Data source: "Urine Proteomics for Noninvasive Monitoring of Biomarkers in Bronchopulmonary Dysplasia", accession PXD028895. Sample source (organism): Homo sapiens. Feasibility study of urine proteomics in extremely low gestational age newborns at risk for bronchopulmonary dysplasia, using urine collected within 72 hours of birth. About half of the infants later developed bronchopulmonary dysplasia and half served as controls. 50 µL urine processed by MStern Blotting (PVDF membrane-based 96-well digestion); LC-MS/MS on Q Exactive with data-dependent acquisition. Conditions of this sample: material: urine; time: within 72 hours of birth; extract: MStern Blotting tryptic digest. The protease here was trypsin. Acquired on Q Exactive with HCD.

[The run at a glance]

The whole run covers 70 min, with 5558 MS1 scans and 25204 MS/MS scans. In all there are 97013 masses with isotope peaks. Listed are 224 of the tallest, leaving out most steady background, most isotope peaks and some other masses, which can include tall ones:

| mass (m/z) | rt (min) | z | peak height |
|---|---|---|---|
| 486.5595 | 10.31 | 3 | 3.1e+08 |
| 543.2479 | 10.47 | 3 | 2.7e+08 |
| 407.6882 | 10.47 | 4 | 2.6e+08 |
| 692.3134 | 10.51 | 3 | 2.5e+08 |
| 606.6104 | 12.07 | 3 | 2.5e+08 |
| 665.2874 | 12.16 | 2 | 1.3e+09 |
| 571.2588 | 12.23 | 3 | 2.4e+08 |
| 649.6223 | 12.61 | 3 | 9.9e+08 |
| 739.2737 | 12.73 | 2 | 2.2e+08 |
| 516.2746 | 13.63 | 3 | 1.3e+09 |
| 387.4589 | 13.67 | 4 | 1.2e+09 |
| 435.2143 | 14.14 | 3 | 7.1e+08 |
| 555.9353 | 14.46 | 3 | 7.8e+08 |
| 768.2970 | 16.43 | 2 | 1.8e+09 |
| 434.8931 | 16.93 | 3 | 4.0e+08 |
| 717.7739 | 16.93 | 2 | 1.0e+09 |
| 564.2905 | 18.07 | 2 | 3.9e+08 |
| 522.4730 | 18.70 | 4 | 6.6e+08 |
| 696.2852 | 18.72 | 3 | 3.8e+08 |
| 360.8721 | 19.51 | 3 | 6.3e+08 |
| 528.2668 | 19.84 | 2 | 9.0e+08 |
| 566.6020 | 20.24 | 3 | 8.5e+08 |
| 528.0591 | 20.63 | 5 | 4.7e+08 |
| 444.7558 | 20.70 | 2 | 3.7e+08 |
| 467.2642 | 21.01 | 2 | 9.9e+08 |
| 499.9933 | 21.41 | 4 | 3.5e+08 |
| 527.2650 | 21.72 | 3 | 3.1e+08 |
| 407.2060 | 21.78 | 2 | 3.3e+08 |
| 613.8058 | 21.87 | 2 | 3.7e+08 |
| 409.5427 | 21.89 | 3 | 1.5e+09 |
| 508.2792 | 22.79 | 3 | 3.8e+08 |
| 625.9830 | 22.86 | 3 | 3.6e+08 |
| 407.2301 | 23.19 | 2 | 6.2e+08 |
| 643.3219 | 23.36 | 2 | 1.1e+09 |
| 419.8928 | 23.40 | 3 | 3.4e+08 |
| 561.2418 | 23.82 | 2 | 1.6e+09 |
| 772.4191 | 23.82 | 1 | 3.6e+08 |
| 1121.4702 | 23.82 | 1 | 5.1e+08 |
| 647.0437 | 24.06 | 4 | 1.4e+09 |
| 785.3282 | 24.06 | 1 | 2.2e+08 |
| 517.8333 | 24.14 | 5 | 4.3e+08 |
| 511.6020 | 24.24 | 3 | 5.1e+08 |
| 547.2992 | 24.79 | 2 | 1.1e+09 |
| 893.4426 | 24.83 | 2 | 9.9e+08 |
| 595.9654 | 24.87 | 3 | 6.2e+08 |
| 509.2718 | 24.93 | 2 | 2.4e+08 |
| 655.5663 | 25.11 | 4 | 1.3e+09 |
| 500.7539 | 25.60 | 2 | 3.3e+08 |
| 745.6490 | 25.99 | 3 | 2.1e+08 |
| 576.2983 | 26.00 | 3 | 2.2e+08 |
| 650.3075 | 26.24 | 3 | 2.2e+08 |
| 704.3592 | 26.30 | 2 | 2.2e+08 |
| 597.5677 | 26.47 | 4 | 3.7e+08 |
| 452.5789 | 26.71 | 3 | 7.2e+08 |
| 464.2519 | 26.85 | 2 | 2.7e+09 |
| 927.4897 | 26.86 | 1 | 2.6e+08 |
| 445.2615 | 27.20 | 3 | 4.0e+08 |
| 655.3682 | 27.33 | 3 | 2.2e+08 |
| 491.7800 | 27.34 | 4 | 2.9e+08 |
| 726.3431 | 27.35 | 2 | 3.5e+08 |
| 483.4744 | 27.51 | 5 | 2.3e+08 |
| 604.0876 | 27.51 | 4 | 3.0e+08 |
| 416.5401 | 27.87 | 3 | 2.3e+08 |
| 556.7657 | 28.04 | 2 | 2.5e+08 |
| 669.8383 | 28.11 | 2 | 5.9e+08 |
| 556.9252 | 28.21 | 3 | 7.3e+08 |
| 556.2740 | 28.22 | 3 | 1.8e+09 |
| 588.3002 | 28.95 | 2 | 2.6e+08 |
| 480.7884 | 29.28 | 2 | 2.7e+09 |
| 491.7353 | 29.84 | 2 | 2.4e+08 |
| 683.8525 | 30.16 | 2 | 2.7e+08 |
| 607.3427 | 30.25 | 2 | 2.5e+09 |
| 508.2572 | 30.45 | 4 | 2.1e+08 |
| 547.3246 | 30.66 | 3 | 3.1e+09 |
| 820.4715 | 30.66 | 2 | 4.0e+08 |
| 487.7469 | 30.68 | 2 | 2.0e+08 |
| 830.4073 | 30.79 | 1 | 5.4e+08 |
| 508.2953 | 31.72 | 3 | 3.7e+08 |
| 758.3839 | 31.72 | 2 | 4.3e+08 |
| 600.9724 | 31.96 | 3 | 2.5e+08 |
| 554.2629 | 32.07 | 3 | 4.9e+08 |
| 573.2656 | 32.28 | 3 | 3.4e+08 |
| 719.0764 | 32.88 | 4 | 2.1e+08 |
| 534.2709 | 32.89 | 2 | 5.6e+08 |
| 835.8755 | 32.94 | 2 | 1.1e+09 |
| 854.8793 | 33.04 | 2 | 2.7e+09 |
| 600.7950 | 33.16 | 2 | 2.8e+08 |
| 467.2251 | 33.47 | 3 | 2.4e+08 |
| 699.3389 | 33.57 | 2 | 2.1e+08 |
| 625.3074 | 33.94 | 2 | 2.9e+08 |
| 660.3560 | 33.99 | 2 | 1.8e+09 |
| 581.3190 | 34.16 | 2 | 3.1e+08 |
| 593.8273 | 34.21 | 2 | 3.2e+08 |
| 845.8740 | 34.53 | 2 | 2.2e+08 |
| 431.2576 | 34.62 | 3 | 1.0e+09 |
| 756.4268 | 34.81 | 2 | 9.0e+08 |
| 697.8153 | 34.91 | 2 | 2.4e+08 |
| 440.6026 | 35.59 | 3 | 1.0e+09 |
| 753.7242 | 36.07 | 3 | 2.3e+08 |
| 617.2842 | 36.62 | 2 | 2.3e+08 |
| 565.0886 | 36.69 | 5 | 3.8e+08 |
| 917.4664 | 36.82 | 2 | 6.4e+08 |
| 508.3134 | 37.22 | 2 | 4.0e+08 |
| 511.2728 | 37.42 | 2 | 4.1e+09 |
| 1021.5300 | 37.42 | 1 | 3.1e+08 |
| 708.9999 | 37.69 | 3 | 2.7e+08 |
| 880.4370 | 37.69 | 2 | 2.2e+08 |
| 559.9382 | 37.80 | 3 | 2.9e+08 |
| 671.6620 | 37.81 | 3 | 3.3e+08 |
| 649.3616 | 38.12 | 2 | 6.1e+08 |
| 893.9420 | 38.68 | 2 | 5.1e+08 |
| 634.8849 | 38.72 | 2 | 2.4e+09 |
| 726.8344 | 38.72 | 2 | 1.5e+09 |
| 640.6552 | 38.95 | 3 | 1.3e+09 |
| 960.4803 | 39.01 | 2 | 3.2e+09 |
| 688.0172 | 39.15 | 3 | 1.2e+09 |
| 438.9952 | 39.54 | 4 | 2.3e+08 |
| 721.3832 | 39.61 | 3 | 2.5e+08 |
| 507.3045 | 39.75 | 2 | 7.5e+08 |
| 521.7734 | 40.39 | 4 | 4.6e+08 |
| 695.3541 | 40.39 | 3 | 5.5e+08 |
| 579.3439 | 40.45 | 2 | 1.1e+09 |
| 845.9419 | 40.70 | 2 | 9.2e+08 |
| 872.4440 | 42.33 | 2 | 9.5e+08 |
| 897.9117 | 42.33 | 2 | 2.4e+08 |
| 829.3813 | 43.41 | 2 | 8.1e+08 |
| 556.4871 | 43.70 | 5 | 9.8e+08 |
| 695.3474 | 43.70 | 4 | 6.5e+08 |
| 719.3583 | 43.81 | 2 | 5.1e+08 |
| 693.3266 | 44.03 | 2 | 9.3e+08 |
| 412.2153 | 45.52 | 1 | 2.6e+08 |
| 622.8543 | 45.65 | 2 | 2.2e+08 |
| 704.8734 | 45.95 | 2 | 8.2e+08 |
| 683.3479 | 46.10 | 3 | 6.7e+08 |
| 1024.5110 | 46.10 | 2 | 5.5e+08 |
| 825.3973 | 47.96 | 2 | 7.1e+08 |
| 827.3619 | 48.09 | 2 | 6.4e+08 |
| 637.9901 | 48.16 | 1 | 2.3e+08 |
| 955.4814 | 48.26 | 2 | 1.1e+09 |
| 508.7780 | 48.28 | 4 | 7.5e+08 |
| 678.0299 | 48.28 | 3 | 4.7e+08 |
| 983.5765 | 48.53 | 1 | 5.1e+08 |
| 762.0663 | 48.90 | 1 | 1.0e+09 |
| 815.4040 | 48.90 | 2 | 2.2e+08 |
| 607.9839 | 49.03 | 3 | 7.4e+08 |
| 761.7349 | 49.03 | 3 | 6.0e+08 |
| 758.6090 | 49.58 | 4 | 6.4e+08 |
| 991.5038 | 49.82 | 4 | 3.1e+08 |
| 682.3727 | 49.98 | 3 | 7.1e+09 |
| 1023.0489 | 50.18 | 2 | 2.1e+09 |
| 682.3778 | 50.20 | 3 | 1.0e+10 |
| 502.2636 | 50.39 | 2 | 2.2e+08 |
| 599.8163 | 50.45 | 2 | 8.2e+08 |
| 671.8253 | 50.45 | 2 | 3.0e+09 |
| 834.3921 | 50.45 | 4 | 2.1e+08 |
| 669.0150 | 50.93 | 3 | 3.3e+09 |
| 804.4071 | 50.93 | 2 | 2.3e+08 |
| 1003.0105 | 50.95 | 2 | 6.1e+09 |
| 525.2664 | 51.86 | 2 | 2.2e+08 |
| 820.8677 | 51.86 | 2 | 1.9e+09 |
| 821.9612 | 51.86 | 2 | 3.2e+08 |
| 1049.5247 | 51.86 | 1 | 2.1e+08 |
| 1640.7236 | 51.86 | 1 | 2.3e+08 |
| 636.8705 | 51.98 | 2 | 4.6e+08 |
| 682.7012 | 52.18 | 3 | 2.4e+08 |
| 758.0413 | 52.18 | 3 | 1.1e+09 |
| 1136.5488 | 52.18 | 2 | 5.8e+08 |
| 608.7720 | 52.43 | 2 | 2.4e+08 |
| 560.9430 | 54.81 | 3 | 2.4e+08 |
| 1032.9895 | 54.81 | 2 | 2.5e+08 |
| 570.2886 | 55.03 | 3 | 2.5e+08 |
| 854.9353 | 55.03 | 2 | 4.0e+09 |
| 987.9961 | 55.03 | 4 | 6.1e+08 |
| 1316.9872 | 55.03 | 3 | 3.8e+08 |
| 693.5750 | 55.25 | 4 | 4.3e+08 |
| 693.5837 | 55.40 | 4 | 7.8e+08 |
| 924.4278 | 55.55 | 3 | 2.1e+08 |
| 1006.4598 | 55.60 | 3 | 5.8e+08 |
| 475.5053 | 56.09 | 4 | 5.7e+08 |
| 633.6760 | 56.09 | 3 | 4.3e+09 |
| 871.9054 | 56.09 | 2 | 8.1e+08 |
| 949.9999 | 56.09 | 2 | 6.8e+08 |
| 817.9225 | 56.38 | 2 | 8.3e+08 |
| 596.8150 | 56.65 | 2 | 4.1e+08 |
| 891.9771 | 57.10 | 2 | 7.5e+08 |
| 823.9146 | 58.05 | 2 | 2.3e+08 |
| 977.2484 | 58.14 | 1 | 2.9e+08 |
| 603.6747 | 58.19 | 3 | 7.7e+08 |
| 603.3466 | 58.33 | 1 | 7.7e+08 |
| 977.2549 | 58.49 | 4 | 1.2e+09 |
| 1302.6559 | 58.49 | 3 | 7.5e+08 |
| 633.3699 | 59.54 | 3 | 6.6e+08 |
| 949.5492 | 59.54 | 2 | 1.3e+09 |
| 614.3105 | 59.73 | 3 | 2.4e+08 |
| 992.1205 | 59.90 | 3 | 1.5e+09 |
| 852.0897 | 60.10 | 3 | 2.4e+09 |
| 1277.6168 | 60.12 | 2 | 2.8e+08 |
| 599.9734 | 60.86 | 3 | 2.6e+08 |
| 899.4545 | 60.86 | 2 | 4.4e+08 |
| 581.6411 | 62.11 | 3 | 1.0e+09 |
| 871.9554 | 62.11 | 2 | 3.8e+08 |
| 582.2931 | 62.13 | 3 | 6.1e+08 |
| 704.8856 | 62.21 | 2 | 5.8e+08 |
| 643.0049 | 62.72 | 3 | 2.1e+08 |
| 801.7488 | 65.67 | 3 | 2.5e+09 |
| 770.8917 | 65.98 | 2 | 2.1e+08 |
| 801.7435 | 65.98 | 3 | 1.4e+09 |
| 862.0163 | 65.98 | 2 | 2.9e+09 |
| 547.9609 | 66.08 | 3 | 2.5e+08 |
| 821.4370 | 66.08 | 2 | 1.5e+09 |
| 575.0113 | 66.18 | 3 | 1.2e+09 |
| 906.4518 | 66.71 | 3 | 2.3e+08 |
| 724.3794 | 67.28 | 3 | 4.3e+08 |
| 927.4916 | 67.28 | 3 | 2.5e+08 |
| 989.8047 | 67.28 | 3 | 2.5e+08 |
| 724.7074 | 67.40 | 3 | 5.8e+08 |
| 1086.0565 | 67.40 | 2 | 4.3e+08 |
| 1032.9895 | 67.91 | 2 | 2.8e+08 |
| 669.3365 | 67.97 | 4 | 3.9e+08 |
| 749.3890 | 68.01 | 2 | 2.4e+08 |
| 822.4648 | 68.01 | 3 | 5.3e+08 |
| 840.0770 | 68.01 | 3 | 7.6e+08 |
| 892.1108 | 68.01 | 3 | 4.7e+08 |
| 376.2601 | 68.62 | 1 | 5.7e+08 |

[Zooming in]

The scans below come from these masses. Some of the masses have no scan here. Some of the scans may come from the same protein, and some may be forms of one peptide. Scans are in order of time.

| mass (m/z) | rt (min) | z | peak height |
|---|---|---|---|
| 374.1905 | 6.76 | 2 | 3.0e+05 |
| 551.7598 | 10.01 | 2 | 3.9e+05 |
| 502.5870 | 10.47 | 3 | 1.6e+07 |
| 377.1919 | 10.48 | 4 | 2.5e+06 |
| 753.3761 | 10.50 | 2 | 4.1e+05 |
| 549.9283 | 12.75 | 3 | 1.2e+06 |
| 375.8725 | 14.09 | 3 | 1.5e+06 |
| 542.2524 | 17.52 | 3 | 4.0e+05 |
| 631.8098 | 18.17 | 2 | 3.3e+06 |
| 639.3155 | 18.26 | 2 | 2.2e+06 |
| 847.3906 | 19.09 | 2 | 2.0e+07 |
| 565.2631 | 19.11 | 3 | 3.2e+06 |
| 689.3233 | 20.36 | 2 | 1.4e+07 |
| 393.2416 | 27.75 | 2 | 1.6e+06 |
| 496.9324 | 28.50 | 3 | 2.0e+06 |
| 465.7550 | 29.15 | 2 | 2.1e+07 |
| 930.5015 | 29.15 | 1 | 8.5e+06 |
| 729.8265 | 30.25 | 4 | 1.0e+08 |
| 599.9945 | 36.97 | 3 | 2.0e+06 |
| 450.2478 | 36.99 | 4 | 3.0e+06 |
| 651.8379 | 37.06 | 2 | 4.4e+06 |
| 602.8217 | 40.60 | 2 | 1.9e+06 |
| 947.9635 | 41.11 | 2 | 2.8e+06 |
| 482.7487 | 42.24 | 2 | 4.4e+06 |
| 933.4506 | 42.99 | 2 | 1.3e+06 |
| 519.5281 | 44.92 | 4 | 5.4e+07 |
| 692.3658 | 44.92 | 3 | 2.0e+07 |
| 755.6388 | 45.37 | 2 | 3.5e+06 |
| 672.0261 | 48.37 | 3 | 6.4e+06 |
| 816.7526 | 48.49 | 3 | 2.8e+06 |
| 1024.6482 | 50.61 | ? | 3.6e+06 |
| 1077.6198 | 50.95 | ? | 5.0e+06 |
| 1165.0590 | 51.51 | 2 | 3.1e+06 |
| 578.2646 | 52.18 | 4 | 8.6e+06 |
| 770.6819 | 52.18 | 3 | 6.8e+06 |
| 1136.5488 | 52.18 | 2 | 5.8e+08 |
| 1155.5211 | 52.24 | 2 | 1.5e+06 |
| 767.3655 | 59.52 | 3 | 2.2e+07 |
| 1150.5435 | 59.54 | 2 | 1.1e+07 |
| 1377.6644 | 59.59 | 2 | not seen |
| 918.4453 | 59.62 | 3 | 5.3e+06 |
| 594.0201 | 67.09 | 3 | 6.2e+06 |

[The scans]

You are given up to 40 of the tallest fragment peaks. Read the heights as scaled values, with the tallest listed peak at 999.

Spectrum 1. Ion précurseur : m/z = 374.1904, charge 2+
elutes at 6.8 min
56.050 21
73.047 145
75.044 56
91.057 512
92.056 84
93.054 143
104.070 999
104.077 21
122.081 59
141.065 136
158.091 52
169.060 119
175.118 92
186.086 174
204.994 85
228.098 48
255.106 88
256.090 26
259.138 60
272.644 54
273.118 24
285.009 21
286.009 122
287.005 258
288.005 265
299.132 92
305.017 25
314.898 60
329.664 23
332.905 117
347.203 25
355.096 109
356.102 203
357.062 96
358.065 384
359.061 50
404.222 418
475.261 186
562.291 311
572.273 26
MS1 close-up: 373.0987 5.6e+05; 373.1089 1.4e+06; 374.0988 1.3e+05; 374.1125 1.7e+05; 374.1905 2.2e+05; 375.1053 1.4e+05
Peak labels:
175.118  y_1
347.203  y_3
404.222  y_4
475.261  y_5
562.291  y_6
186.086  b_2
273.118  b_3
259.138  y_2-17
272.644  y_6-18^2
329.664  y_7-18^2
169.060  b_2-17
255.106  b_3-18
256.090  b_3-17
158.091  a_2
Putative IDs: {"ANSAGATR": "99%"}
Protein: Gelsolin (GSN, P06396)

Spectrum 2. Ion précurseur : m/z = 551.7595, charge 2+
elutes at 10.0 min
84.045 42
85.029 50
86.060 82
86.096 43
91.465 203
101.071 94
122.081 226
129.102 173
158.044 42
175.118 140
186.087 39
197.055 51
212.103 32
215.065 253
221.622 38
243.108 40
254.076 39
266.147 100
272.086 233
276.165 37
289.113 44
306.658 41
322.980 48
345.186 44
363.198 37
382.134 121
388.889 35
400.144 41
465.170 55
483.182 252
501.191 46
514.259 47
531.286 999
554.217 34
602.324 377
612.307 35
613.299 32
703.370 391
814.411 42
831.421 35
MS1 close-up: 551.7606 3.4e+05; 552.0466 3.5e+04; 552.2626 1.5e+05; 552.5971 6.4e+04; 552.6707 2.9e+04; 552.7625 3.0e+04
Peak labels:
175.118  y_1
276.165  y_2
363.198  y_3
531.286  y_5
266.147  y_5^2
602.324  y_6
703.370  y_7
831.421  y_8
158.044  b_1
215.065  b_2
272.086  b_3
400.144  b_4
501.191  b_5
345.186  y_3-18
514.259  y_5-17
197.055  b_2-18
254.076  b_3-18
382.134  b_4-18
483.182  b_5-18
554.217  b_6-18
186.087  internal-GQ
243.108  internal-GGQ
84.045  imm. E-18
101.071  imm. Q
Putative IDs: {"[Formyl]-EGGQTAPASTR": "90%"}
Protein: Gelsolin (GSN, P06396)

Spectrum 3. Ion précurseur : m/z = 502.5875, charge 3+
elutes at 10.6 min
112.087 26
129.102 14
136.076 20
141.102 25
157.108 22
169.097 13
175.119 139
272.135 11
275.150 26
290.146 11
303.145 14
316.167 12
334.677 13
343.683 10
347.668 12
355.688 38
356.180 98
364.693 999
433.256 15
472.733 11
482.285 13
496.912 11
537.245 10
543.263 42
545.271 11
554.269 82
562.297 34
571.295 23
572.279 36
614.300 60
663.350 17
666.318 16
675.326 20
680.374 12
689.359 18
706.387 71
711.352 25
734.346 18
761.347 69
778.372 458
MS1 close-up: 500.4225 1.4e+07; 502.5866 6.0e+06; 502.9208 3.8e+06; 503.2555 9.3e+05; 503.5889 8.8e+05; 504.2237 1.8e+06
Peak labels:
175.119  y_1
290.146  y_2
316.167  y_5^2
364.693  y_6^2
472.733  y_8^2
675.326  y_11^2
433.256  b_3
562.297  b_4
663.350  b_5
778.372  b_6
666.318  b_11^2
157.108  y_1-18
272.135  y_2-18
543.263  y_4-17
614.300  y_5-17
711.352  y_6-17
355.688  y_6-18^2
356.180  y_6-17^2
303.145  b_2-17
545.271  b_4-17
761.347  b_6-17
496.912  p-17^3
141.102  internal-PA-28
169.097  internal-PA
554.269  internal-PANRD
112.087  imm. R-17
136.076  imm. Y
Putative IDs: {"RYIETDPANRDR": "99%"}
Protein: Gelsolin (GSN, P06396)

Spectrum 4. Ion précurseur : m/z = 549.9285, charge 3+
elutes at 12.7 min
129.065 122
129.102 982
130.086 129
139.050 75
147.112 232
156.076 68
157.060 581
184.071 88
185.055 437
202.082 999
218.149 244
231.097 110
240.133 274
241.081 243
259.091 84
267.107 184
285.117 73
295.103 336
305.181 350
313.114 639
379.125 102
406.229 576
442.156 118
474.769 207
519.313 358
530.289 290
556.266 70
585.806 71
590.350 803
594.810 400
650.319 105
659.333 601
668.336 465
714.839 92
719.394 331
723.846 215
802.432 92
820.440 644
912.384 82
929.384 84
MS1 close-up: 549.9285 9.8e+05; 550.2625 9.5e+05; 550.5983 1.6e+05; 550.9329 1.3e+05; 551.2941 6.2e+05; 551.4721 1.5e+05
Peak labels:
147.112  y_1
218.149  y_2
305.181  y_3
406.229  y_4
519.313  y_5
590.350  y_6
719.394  y_7
820.440  y_8
474.769  y_9^2
668.336  y_12^2
185.055  b_2
313.114  b_3
442.156  b_4
929.384  b_8
129.102  y_1-18
130.086  y_1-17
802.432  y_8-18
530.289  y_10-18^2
594.810  y_11-18^2
659.333  y_12-18^2
723.846  y_13-17^2
295.103  b_3-18
157.060  a_2
285.117  a_3
231.097  internal-TE
241.081  internal-EE-18
259.091  internal-EE
Putative IDs: {"D[Dehydrated]SQEEEKTEALTSAK": "60%", "DSQEEE[Dehydrated]KTEALTSAK": "20%", "something unlisted": "20%"}
The fragments leave the site open.
Protein: Gelsolin (GSN, P06396), if the peptide is right

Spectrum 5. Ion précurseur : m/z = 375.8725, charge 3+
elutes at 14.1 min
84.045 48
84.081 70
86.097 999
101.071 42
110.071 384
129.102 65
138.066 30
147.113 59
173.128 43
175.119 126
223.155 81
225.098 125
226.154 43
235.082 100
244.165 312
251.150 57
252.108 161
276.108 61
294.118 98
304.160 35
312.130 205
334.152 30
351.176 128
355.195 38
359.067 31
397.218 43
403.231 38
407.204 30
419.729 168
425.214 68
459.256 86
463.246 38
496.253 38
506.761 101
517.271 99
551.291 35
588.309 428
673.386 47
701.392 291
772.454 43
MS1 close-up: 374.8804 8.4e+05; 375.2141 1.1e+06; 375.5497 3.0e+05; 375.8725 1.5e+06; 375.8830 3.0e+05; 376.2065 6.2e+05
Peak labels:
175.119  y_1
304.160  y_2
403.231  y_3
517.271  y_4
588.309  y_5
701.392  y_6
419.729  y_7^2
463.246  y_8^2
506.761  y_9^2
425.214  b_4
407.204  b_4-18
173.128  a_2
397.218  a_4
223.155  internal-HI-28
225.098  internal-SH
251.150  internal-HI
294.118  internal-SSH-18
312.130  internal-SSH
84.045  imm. E-18
86.097  imm. L/I
110.071  imm. H
Putative IDs: {"LSSHIANVER": "99%"}
Protein: Gelsolin (GSN, P06396)

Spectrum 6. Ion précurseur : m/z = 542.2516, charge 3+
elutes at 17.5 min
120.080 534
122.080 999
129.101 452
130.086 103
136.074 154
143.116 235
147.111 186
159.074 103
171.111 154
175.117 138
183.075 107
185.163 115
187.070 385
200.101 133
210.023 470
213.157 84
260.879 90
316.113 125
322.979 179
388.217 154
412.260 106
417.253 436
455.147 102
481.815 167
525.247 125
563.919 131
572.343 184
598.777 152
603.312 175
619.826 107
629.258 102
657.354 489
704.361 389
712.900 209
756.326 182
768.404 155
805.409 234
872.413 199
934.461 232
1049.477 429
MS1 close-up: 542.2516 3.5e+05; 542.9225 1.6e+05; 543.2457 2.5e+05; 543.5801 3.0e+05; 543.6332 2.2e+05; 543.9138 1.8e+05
Peak labels:
147.111  y_1
417.253  y_3
603.312  y_5
704.361  y_6
805.409  y_7
934.461  y_8
1049.477  y_9
525.247  y_9^2
598.777  y_10^2
756.326  y_13^2
171.111  b_2
129.101  y_1-18
130.086  y_1-17
143.116  a_2
316.113  internal-GEE
120.080  imm. F
Putative IDs: {"LGEEFDETTADNRK": "99%"}
Protein: Fatty acid-binding protein 9 (FABP9, Q0Z7S8)

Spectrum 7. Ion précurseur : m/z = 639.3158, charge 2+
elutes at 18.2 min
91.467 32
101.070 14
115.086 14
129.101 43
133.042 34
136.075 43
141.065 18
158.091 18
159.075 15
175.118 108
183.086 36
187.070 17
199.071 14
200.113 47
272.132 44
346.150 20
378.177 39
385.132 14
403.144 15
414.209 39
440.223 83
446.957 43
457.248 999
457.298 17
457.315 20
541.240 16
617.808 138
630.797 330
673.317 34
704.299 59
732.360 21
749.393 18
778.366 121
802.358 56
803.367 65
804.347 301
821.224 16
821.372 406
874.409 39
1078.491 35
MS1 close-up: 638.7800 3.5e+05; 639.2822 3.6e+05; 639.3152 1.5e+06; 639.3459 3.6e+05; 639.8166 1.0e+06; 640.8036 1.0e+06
Peak labels:
175.118  y_1
457.248  y_4
673.317  y_6
802.358  y_7
200.113  b_1
821.372  b_6
158.091  y_1-17
272.132  y_2-17
440.223  y_4-17
346.150  b_2-17
803.367  b_6-18
804.347  b_6-17
630.797  p-17^2
136.075  imm. Y
Putative IDs: {"[Carbamyl]-RYIETDPANR": "85%", "something unlisted": "15%"}
Protein: Gelsolin (GSN, P06396)

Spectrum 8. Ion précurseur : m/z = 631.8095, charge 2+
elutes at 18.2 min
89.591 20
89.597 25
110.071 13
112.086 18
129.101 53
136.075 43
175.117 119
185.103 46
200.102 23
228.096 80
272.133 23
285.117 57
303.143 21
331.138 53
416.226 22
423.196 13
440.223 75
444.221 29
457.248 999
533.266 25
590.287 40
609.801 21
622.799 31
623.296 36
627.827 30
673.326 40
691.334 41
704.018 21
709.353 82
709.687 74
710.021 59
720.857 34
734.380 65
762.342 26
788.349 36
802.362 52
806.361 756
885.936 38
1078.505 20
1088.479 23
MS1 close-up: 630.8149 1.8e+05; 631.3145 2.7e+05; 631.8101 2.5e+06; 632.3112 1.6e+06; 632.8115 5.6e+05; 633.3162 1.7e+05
Against scan 7, this peptide measures about 15.01 Da lighter. The peaks in common include scan 7's y_1, y_4, y_6 and y_7. Moved by the same mass: that scan's b_1 to 185.103, b_6 to 806.361.
Peak labels:
175.117  y_1
457.248  y_4
673.326  y_6
802.362  y_7
1078.505  y_9
185.103  b_1
590.287  b_4
691.334  b_5
806.361  b_6
272.133  y_2-17
440.223  y_4-17
331.138  b_2-17
444.221  b_3-17
788.349  b_6-18
622.799  p-18^2
623.296  p-17^2
112.086  imm. R-17
136.075  imm. Y
Putative IDs: {"[Formyl]-RYIETDPANR": "90%"}
Protein: Gelsolin (GSN, P06396)

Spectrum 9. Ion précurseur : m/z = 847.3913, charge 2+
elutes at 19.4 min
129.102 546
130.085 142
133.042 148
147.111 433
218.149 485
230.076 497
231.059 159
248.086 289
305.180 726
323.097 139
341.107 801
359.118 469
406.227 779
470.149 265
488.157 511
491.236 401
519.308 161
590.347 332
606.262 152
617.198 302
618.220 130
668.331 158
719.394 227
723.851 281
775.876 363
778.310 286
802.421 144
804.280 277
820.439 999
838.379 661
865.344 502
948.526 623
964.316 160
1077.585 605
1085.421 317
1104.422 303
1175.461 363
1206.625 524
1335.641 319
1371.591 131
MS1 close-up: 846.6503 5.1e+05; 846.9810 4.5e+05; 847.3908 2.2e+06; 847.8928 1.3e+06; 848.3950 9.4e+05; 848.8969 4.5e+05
Peak labels:
147.111  y_1
218.149  y_2
305.180  y_3
406.227  y_4
519.308  y_5
590.347  y_6
719.394  y_7
820.439  y_8
948.526  y_9
1077.585  y_10
1206.625  y_11
1335.641  y_12
668.331  y_12^2
775.876  y_14^2
231.059  b_2
359.118  b_3
488.157  b_4
617.198  b_5
1104.422  b_9
1175.461  b_10
129.102  y_1-18
130.085  y_1-17
802.421  y_8-18
723.851  y_13-17^2
341.107  b_3-18
470.149  b_4-18
1371.591  b_12-18
838.379  p-18^2
Putative IDs: {"[Formyl]-DSQEEEKTEALTSAK": "90%"}
Protein: Gelsolin (GSN, P06396)

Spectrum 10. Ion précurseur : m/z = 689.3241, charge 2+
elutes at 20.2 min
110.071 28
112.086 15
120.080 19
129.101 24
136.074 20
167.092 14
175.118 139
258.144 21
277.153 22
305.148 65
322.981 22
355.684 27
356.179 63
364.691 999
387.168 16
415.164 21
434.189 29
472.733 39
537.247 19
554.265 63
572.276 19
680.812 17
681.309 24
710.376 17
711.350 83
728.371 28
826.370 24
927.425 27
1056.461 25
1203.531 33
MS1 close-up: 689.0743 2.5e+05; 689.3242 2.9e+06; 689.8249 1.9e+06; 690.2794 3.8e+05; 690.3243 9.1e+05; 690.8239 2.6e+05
Peak labels:
175.118  y_1
728.371  y_6
364.691  y_6^2
472.733  y_8^2
537.247  y_9^2
305.148  b_2
434.189  b_3
1203.531  b_10
710.376  y_6-18
711.350  y_6-17
355.684  y_6-18^2
356.179  y_6-17^2
826.370  y_7-17
927.425  y_8-17
1056.461  y_9-17
277.153  a_2
680.812  p-17^2
554.265  internal-PANRD
112.086  imm. R-17
136.074  imm. Y
681.309  p-17^2+i
Putative IDs: {"[Formyl]-YIETDPANRDR": "35%", "something unlisted": "65%"}
Protein: Gelsolin (GSN, P06396), if the peptide is right

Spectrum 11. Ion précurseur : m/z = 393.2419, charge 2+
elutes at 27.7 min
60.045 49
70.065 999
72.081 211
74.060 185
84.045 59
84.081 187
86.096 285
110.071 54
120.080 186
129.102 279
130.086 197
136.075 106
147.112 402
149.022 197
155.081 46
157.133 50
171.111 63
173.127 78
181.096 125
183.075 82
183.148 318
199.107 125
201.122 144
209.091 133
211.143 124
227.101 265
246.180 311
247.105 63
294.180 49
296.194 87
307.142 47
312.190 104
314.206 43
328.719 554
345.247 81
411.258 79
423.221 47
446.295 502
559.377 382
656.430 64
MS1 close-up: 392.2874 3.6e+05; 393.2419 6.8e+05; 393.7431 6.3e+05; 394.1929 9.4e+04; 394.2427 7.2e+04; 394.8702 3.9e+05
Peak labels:
147.112  y_1
246.180  y_2
345.247  y_3
446.295  y_4
559.377  y_5
656.430  y_6
328.719  y_6^2
227.101  b_2
129.102  y_1-18
130.086  y_1-17
209.091  b_2-18
423.221  b_4-18
199.107  a_2
312.190  a_3
173.127  internal-TV-28
183.148  internal-PI-28
201.122  internal-TV
211.143  internal-PI
296.194  internal-ITV-18
314.206  internal-ITV
411.258  internal-PITV
70.065  imm. P
72.081  imm. V
74.060  imm. T
84.081  imm. K-17
86.096  imm. L/I
Putative IDs: {"[Formyl]-TPITVVK": "80%", "T[Formyl]PITVVK": "10%"}
The fragments leave the site open.
Protein: Gelsolin (GSN, P06396)

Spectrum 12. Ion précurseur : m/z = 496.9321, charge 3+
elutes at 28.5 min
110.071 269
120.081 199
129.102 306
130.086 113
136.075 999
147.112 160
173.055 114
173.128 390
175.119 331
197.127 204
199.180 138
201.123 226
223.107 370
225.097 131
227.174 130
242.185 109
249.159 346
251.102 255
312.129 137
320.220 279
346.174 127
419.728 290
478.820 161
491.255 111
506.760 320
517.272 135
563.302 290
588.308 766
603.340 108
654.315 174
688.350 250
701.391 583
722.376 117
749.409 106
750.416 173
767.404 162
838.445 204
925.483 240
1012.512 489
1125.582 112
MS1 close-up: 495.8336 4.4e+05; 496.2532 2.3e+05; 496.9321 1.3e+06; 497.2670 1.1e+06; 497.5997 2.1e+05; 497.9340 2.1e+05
Compared with scan 5, this peptide measures about 363.18 Da heavier. Shared peaks include scan 5's y_1, y_4, y_5, y_6, y_7^2 and y_9^2.
Peak labels:
175.119  y_1
517.272  y_4
588.308  y_5
701.391  y_6
838.445  y_7
419.728  y_7^2
925.483  y_8
1012.512  y_9
506.760  y_9^2
563.302  y_10^2
688.350  y_12^2
201.123  b_2
346.174  b_3-18
173.128  a_2
491.255  p-17^3
223.107  internal-SY-28
225.097  internal-SH
251.102  internal-SY
312.129  internal-SSH
110.071  imm. H
136.075  imm. Y
Putative IDs: {"LSYLSSHIANVER": "99%"}
Protein: Gelsolin (GSN, P06396)

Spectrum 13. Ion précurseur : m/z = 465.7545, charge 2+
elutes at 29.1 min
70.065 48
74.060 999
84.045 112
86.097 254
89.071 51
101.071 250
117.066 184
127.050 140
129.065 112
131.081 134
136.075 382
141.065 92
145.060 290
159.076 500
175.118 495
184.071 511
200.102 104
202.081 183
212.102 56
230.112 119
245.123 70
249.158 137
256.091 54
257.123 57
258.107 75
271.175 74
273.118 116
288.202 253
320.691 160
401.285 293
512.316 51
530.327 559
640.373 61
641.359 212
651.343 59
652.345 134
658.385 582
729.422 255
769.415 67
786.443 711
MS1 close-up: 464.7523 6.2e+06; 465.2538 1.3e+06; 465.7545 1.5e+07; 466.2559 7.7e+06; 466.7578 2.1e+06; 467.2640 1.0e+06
Peak labels:
175.118  y_1
288.202  y_2
401.285  y_3
530.327  y_4
658.385  y_5
729.422  y_6
786.443  y_7
145.060  b_1
202.081  b_2
273.118  b_3
271.175  y_2-17
512.316  y_4-18
640.373  y_5-18
641.359  y_5-17
320.691  y_5-18^2
769.415  y_7-17
184.071  b_2-18
117.066  a_1
245.123  a_3
129.065  internal-GA
200.102  internal-AQ
230.112  internal-QE-28
257.123  internal-GAQ
258.107  internal-QE
74.060  imm. T
84.045  imm. E-18
86.097  imm. L/I
101.071  imm. Q
Putative IDs: {"[Carbamyl]-TGAQELLR": "90%"}
Protein: Gelsolin (GSN, P06396)

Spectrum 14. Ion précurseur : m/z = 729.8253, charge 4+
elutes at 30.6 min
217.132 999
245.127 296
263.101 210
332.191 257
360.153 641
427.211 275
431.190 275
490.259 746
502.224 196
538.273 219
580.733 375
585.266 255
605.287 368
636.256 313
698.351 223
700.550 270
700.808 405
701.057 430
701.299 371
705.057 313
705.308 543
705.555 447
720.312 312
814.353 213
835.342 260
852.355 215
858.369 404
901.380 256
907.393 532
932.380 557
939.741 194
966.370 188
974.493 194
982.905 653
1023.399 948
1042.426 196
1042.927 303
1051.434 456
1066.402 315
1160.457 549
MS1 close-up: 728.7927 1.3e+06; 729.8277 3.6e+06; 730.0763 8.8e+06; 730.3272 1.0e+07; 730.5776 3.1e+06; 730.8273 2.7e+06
Peak labels: none made
Putative IDs: not identified

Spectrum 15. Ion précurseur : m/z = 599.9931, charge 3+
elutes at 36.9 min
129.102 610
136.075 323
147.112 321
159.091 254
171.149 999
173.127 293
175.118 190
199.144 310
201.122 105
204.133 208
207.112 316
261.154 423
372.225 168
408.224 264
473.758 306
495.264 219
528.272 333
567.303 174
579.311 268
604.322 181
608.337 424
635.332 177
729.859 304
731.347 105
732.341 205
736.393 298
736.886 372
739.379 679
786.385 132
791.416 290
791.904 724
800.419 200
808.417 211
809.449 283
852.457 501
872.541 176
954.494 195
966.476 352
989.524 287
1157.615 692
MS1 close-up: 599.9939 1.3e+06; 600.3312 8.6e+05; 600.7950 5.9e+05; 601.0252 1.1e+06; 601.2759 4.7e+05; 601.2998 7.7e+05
Peak labels:
147.112  y_1
204.133  y_2
261.154  y_3
408.224  y_4
608.337  y_6
739.379  y_7
852.457  y_8
989.524  y_9
495.264  y_9^2
1157.615  y_11
579.311  y_11^2
736.393  y_14^2
800.419  y_15^2
199.144  b_2
809.449  b_8
473.758  b_9^2
129.102  y_1-18
791.416  y_15-18^2
791.904  y_15-17^2
171.149  a_2
173.127  internal-SL-28
201.122  internal-SL
Putative IDs: {"VVQGKEPAHLMSLFGGK": "99%"}
Protein: Gelsolin (GSN, P06396)

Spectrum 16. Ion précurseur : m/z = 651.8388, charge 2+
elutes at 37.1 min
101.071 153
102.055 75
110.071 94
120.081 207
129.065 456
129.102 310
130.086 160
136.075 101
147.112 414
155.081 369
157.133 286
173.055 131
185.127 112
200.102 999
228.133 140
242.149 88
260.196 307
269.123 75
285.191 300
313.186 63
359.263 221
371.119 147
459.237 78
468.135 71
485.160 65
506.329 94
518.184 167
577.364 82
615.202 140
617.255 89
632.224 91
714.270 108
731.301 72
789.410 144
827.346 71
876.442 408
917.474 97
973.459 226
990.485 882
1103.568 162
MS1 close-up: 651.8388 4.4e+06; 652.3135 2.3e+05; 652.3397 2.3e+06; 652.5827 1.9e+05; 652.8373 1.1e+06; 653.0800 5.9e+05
Peak labels:
147.112  y_1
260.196  y_2
359.263  y_3
506.329  y_4
577.364  y_5
789.410  y_7
876.442  y_8
990.485  y_9
1103.568  y_10
129.065  b_2
200.102  b_3
313.186  b_4
129.102  y_1-18
130.086  y_1-17
973.459  y_9-17
101.071  a_2
285.191  a_4
157.133  internal-AL-28
185.127  internal-AL
228.133  internal-LN
242.149  internal-GAL
371.119  internal-SN[Ammonia-loss]DA
120.081  imm. F
Putative IDs: {"AGALNSN[Ammonia-loss]DAFVLK": "75%", "something unlisted": "25%"}
Protein: Gelsolin (GSN, P06396), if the peptide is right

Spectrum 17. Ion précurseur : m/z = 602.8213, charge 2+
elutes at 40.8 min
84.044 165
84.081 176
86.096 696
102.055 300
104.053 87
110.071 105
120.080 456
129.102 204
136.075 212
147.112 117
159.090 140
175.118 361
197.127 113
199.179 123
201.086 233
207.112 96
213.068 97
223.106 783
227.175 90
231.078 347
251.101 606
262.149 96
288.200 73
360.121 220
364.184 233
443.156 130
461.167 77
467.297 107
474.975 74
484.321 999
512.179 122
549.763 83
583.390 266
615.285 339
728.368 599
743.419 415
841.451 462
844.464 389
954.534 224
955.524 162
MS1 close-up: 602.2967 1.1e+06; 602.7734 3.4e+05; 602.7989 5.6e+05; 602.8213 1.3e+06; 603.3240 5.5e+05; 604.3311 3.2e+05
Peak labels:
175.118  y_1
615.285  y_4
728.368  y_5
841.451  y_6
954.534  y_7
251.101  b_2
364.184  b_3
223.106  a_2
199.179  internal-II-28
227.175  internal-II
86.096  imm. L/I
136.075  imm. Y
Putative IDs: {"SYIILYNYR": "99%"}
Protein: Gelsolin (GSN, P06396)

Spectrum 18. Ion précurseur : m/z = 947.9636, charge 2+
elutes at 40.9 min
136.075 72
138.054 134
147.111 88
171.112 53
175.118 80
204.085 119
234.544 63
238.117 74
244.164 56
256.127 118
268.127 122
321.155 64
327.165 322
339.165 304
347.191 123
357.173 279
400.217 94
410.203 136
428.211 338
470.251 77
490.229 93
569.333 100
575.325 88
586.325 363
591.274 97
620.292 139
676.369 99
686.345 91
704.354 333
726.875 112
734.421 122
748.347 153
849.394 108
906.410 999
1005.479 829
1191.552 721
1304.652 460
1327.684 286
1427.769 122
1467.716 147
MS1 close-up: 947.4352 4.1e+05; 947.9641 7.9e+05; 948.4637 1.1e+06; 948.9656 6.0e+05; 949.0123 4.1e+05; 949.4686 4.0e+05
Peak labels:
147.111  y_1
347.191  y_3
620.292  y_5
748.347  y_7
849.394  y_8
906.410  y_9
1005.479  y_10
1191.552  y_11
1304.652  y_12
1467.716  y_13
357.173  b_4
428.211  b_5
591.274  b_6
704.354  b_7
268.127  b_3-18
339.165  b_4-18
410.203  b_5-18
686.345  b_7-18
171.112  a_2
400.217  a_5
238.117  internal-PSA-18
256.127  internal-PSA
327.165  internal-PSAA
490.229  internal-PSAAY
136.075  imm. Y
Putative IDs: {"TPSAAYLWVGTGASE[Carbamidomethyl]AEK": "70%", "something unlisted": "30%"}
Protein: Gelsolin (GSN, P06396), if the peptide is right

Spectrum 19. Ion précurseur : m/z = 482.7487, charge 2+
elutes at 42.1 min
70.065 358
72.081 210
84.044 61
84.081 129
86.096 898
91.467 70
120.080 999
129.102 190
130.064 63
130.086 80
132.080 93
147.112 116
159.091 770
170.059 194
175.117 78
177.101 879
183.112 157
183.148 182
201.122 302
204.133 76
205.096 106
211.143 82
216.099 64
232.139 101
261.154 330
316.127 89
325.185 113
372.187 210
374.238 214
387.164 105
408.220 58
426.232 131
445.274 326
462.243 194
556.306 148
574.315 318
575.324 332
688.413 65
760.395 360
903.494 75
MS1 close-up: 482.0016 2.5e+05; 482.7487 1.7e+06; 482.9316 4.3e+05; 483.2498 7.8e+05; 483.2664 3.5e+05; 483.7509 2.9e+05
Peak labels:
147.112  y_1
204.133  y_2
261.154  y_3
374.238  y_4
445.274  y_5
574.315  y_6
760.395  y_7
205.096  b_2
129.102  y_1-18
130.086  y_1-17
556.306  y_6-18
372.187  y_7-17^2
177.101  a_2
316.127  internal-WE
387.164  internal-WEA
84.044  imm. E-18
84.081  imm. K-17
86.096  imm. L/I
120.080  imm. F
159.091  imm. W
Putative IDs: {"GFWEALGGK": "99%"}
Protein: Gelsolin (GSN, P06396)

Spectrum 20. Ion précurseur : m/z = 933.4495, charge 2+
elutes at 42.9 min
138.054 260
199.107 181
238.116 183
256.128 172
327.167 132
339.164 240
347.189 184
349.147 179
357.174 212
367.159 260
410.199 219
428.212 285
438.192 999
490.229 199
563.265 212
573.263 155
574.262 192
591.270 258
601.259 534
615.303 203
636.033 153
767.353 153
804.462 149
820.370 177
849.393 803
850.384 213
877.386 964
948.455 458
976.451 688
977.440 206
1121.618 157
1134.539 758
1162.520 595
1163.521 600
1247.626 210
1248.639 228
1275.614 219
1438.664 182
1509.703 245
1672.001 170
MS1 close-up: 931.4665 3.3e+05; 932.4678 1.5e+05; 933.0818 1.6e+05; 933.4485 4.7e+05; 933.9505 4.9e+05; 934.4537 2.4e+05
Peak labels:
347.189  y_3
563.265  y_5
820.370  y_8
877.386  y_9
976.451  y_10
1162.520  y_11
1275.614  y_12
1438.664  y_13
1509.703  y_14
199.107  b_2
357.174  b_4
428.212  b_5
591.270  b_6
339.164  b_4-18
410.199  b_5-18
573.263  b_6-18
238.116  internal-PSA-18
256.128  internal-PSA
490.229  internal-PSAAY
1163.521  y_11+i
Putative IDs: {"TPSAAYLWVGT[Formyl]GASEAEK": "80%", "something unlisted": "20%"}
Protein: Gelsolin (GSN, P06396), if the peptide is right

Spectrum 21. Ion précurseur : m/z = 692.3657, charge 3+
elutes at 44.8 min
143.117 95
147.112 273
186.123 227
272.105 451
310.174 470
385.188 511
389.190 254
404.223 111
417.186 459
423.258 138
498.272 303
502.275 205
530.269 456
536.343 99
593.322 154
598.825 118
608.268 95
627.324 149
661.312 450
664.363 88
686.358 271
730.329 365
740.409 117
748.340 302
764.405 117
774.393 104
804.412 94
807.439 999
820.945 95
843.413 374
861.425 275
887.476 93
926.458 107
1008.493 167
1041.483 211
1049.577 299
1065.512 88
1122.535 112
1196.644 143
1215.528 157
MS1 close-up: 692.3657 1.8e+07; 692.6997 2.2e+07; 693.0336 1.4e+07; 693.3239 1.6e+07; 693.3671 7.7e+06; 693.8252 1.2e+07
Peak labels: none made
Putative IDs: not identified

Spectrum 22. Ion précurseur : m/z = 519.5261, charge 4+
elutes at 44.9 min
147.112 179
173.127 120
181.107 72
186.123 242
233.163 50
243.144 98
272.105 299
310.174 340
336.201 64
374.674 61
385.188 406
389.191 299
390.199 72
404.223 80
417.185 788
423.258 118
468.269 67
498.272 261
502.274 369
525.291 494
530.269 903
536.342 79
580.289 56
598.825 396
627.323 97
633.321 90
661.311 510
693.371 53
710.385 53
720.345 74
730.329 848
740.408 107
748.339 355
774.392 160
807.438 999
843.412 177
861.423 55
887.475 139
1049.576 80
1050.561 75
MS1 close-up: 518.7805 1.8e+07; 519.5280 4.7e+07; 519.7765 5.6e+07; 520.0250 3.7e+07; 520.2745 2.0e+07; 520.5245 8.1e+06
Peak labels: none made
Putative IDs: no reliable match

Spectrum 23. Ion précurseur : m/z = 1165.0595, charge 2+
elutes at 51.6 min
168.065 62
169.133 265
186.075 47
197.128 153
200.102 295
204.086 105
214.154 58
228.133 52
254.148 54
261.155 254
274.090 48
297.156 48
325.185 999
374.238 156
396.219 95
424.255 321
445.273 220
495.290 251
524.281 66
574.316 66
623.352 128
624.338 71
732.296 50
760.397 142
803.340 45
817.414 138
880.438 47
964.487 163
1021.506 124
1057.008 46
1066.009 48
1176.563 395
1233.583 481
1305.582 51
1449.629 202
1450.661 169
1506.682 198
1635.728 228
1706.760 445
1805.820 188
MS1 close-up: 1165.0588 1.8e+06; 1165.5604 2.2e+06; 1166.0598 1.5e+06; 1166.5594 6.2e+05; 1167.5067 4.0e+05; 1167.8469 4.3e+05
Peak labels:
261.155  y_3
374.238  y_4
445.273  y_5
574.316  y_6
760.397  y_7
964.487  y_9
1176.563  y_11
1506.682  y_14
1635.728  y_15
1706.760  y_16
1805.820  y_17
200.102  b_2
297.156  b_3
396.219  b_4
524.281  b_5
623.352  b_6
880.438  b_9
1057.008  y_20-17^2
1233.583  b_12-17
169.133  internal-PV-28
197.128  internal-PV
228.133  internal-VQ
325.185  internal-QPV
424.255  internal-PVQV
495.290  internal-PVQVA
732.296  internal-PDGFWE
Putative IDs: {"AQPVQVAEGSE[Carbamidomethyl]PDGFWEALGGK": "30%", "AQPVQVAEGSEPD[Carbamidomethyl]GFWEALGGK": "25%", "AQPVQVAEGSEPDGFWE[Carbamidomethyl]ALGGK": "5%", "something unlisted": "40%"}
The fragments leave the site open.
Protein: Gelsolin (GSN, P06396), if the peptide is right

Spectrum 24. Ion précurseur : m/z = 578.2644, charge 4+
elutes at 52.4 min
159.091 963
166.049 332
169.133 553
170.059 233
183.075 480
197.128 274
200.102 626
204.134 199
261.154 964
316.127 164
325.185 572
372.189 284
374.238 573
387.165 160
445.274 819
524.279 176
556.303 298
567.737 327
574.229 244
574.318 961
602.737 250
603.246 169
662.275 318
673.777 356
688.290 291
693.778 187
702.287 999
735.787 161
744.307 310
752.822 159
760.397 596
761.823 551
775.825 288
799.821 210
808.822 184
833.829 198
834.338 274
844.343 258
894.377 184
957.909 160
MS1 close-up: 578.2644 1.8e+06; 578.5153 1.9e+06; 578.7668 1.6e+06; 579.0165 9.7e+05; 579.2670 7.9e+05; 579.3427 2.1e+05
Relative to scan 19, this peptide measures about 1345.55 Da heavier. The peaks in common include that scan's y_2, y_3, y_4, y_5, y_6 and y_7.
Peak labels:
204.134  y_2
261.154  y_3
374.238  y_4
445.274  y_5
574.318  y_6
760.397  y_7
808.822  y_15^2
844.343  y_16^2
957.909  y_18^2
200.102  b_2
524.279  b_5
556.303  y_6-18
372.189  y_7-17^2
799.821  y_15-18^2
183.075  b_2-17
169.133  internal-PV-28
197.128  internal-PV
316.127  internal-WE
325.185  internal-QPV
387.165  internal-WEA
662.275  internal-PVQVAE[Cation:Ca]
159.091  imm. W
Putative IDs: {"AQPVQVAEGSEPDGFWEALGGK with a calcium ion in place of two protons (+37.947 Da) (unlocalised)": "90%"}
Protein: Gelsolin (GSN, P06396)

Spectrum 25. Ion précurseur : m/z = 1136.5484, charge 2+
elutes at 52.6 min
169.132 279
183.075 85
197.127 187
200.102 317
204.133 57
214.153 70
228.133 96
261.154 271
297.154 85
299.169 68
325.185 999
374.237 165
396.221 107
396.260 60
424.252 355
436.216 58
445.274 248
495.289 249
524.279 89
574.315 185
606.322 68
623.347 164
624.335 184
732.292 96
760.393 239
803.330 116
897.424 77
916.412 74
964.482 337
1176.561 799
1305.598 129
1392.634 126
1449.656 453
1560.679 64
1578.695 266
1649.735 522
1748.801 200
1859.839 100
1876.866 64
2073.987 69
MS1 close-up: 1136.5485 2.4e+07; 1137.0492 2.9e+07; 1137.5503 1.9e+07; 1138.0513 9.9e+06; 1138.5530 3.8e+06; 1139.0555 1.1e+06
Compared with scan 24, the neutral mass is about 37.95 Da lighter. The peaks in common include that scan's b_2, b_5, y_2, y_3, y_4, y_5, y_6 and y_7.
Peak labels:
204.133  y_2
261.154  y_3
374.237  y_4
445.274  y_5
574.315  y_6
760.393  y_7
964.482  y_9
1176.561  y_11
1305.598  y_12
1392.634  y_13
1449.656  y_14
1578.695  y_15
1649.735  y_16
1748.801  y_17
1876.866  y_18
200.102  b_2
297.154  b_3
396.221  b_4
524.279  b_5
623.347  b_6
1560.679  y_15-18
1859.839  y_18-17
183.075  b_2-17
606.322  b_6-17
169.132  internal-PV-28
197.127  internal-PV
228.133  internal-VQ
299.169  internal-QVA
325.185  internal-QPV
424.252  internal-PVQV
495.289  internal-PVQVA
624.335  internal-PVQVAE
732.292  internal-PDGFWE
Putative IDs: {"AQPVQVAEGSEPDGFWEALGGK": "99%"}
Protein: Gelsolin (GSN, P06396)

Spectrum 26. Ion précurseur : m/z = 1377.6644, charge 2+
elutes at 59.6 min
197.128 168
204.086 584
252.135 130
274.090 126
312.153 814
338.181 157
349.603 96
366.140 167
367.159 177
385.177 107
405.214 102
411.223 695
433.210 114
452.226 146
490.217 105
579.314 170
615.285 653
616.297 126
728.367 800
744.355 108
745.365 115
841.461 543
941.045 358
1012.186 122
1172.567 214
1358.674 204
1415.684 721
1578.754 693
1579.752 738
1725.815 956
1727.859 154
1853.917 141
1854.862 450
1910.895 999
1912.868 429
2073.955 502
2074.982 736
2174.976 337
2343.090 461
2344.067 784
Peak labels: none made
Putative IDs: no reliable match

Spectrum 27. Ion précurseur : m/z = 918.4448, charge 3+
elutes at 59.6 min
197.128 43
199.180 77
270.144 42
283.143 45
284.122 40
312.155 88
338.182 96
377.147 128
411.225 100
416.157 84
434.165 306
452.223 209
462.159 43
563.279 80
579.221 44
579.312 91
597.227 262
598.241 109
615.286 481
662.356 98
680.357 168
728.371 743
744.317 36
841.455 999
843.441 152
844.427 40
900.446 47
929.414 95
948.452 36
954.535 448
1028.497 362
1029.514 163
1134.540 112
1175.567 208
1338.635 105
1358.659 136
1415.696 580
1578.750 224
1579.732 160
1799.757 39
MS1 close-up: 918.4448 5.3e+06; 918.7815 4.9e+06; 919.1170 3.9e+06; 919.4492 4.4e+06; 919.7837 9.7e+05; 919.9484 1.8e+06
Against scan 17, the neutral mass is about 1548.68 Da heavier. Recurring here: that scan's y_4, y_5, y_6 and y_7. Shifted by that mass: scan 17's b_2 to 1799.757 (b_17 here).
Peak labels:
338.182  y_2
452.223  y_3
615.286  y_4
728.371  y_5
841.455  y_6
954.535  y_7
1358.659  y_11
1415.696  y_12
1578.750  y_13
197.128  b_2
411.225  b_4
579.312  b_6
680.357  b_7
900.446  b_9
1028.497  b_10
1175.567  b_11
1338.635  b_12
1799.757  b_17
662.356  b_7-18
270.144  internal-PAT
284.122  internal-DPA
312.155  internal-PVD
Putative IDs: {"VPVDPATYGQFYGGD[Dehydrated]SYIILYNYR": "80%", "VPVDPATYGQFYGGDS[Dehydrated]YIILYNYR": "5%", "something unlisted": "15%"}
The fragments leave the site open.
Protein: Gelsolin (GSN, P06396)

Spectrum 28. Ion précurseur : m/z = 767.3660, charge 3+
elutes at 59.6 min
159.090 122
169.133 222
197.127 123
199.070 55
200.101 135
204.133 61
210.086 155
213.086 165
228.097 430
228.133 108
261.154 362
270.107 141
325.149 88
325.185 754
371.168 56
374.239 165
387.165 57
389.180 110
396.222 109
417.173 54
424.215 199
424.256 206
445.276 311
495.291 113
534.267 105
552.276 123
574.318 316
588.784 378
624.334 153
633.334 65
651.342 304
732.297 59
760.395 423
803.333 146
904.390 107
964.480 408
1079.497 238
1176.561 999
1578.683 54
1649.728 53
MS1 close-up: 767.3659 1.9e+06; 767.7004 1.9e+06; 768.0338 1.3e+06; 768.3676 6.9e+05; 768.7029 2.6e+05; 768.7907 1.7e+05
Compared with scan 25, the neutral mass is about 27.99 Da heavier. Shared peaks include that scan's y_4, y_5, y_6, y_7, y_9, y_11, y_15 and y_16. Moved by the same mass: that scan's b_2 to 228.097, b_3 to 325.149, b_4 to 424.215, b_5 to 552.276, b_6 to 651.342.
Peak labels:
204.133  y_2
261.154  y_3
374.239  y_4
445.276  y_5
574.318  y_6
760.395  y_7
964.480  y_9
1079.497  y_10
1176.561  y_11
588.784  y_11^2
1578.683  y_15
1649.728  y_16
228.097  b_2
325.149  b_3
424.215  b_4
552.276  b_5
651.342  b_6
210.086  b_2-18
534.267  b_5-18
633.334  b_6-18
200.101  a_2
396.222  a_4
169.133  internal-PV-28
197.127  internal-PV
213.086  internal-PD
228.133  internal-VQ
270.107  internal-PDG
325.185  internal-QPV
387.165  internal-WEA
417.173  internal-PDGF
424.256  internal-PVQV
495.291  internal-PVQVA
624.334  internal-PVQVAE
732.297  internal-PDGFWE
159.090  imm. W
Putative IDs: {"[Formyl]-AQPVQVAEGSEPDGFWEALGGK": "85%", "something unlisted": "15%"}
Protein: Gelsolin (GSN, P06396)

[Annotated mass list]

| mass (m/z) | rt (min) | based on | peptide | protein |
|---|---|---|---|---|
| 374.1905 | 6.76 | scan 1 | ANSAGATR | GSN |
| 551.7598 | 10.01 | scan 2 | [Formyl]-EGGQTAPASTR | GSN |
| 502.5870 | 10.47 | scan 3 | RYIETDPANRDR | GSN |
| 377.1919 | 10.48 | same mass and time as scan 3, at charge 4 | RYIETDPANRDR | GSN |
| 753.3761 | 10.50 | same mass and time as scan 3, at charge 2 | RYIETDPANRDR | GSN |
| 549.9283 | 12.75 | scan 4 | D[Dehydrated]SQEEEKTEALTSAK (uncertain) | GSN, if the peptide is right |
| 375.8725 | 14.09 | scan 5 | LSSHIANVER | GSN |
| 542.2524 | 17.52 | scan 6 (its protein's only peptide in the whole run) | LGEEFDETTADNRK | FABP9 (rests on one peptide) |
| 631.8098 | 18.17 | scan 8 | [Formyl]-RYIETDPANR | GSN |
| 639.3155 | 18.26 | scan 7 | [Carbamyl]-RYIETDPANR | GSN |
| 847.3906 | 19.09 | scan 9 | [Formyl]-DSQEEEKTEALTSAK | GSN |
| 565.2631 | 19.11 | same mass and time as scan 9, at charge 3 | [Formyl]-DSQEEEKTEALTSAK | GSN |
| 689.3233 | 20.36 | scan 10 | [Formyl]-YIETDPANRDR (only a guess) | GSN, if the peptide is right |
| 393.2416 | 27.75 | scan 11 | [Formyl]-TPITVVK (site uncertain) | GSN |
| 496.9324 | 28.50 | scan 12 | LSYLSSHIANVER | GSN |
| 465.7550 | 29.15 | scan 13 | [Carbamyl]-TGAQELLR | GSN |
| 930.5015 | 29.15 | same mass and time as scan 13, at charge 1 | [Carbamyl]-TGAQELLR | GSN |
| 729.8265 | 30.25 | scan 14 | unlabelled | - |
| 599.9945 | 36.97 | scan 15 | VVQGKEPAHLMSLFGGK | GSN |
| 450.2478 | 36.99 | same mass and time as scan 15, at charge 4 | VVQGKEPAHLMSLFGGK | GSN |
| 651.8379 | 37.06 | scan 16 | AGALNSN[Ammonia-loss]DAFVLK (uncertain) | GSN, if the peptide is right |
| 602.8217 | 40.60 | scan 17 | SYIILYNYR | GSN |
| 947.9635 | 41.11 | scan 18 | TPSAAYLWVGTGASE[Carbamidomethyl]AEK (uncertain) | GSN, if the peptide is right |
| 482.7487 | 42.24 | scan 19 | GFWEALGGK | GSN |
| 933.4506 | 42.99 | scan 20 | TPSAAYLWVGT[Formyl]GASEAEK (uncertain) | GSN, if the peptide is right |
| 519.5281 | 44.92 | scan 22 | unlabelled | - |
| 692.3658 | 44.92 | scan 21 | unlabelled | - |
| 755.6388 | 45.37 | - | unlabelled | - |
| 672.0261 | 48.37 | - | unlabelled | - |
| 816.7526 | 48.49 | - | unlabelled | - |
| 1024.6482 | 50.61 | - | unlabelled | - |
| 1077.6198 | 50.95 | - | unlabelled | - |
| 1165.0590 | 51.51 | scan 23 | AQPVQVAEGSE[Carbamidomethyl]PDGFWEALGGK (only a guess) | GSN, if the peptide is right |
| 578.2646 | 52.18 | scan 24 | AQPVQVAEGSEPDGFWEALGGK + a calcium ion in place of two protons (+37.947 Da) (site open) | GSN |
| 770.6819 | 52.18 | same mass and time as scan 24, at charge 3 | AQPVQVAEGSEPDGFWEALGGK plus a calcium ion in place of two protons (+37.947 Da), site not determined | GSN |
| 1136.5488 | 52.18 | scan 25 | AQPVQVAEGSEPDGFWEALGGK | GSN |
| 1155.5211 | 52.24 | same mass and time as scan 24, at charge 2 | AQPVQVAEGSEPDGFWEALGGK and a calcium ion in place of two protons (+37.947 Da), position not fixed by the fragments | GSN |
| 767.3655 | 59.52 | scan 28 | [Formyl]-AQPVQVAEGSEPDGFWEALGGK | GSN |
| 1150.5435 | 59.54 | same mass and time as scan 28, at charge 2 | [Formyl]-AQPVQVAEGSEPDGFWEALGGK | GSN |
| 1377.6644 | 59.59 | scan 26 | unlabelled | - |
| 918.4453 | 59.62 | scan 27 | VPVDPATYGQFYGGD[Dehydrated]SYIILYNYR (site uncertain) | GSN |
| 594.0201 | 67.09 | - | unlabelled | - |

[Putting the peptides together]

- Scans 1, 2, 3, 5, 7, 8, 9, 11, 12, 13, 15, 17, 19, 24, 25, 27 and 28: 14 peptides of Gelsolin (GSN, P06396). These scans cover residues 407-419, 458-481, 526-542, 554-564, 570-577, 616-623, 627-648, 714-740 and 742-748 of its 782 residues. Scans 4, 10, 16, 18, 20 and 23 may belong here too.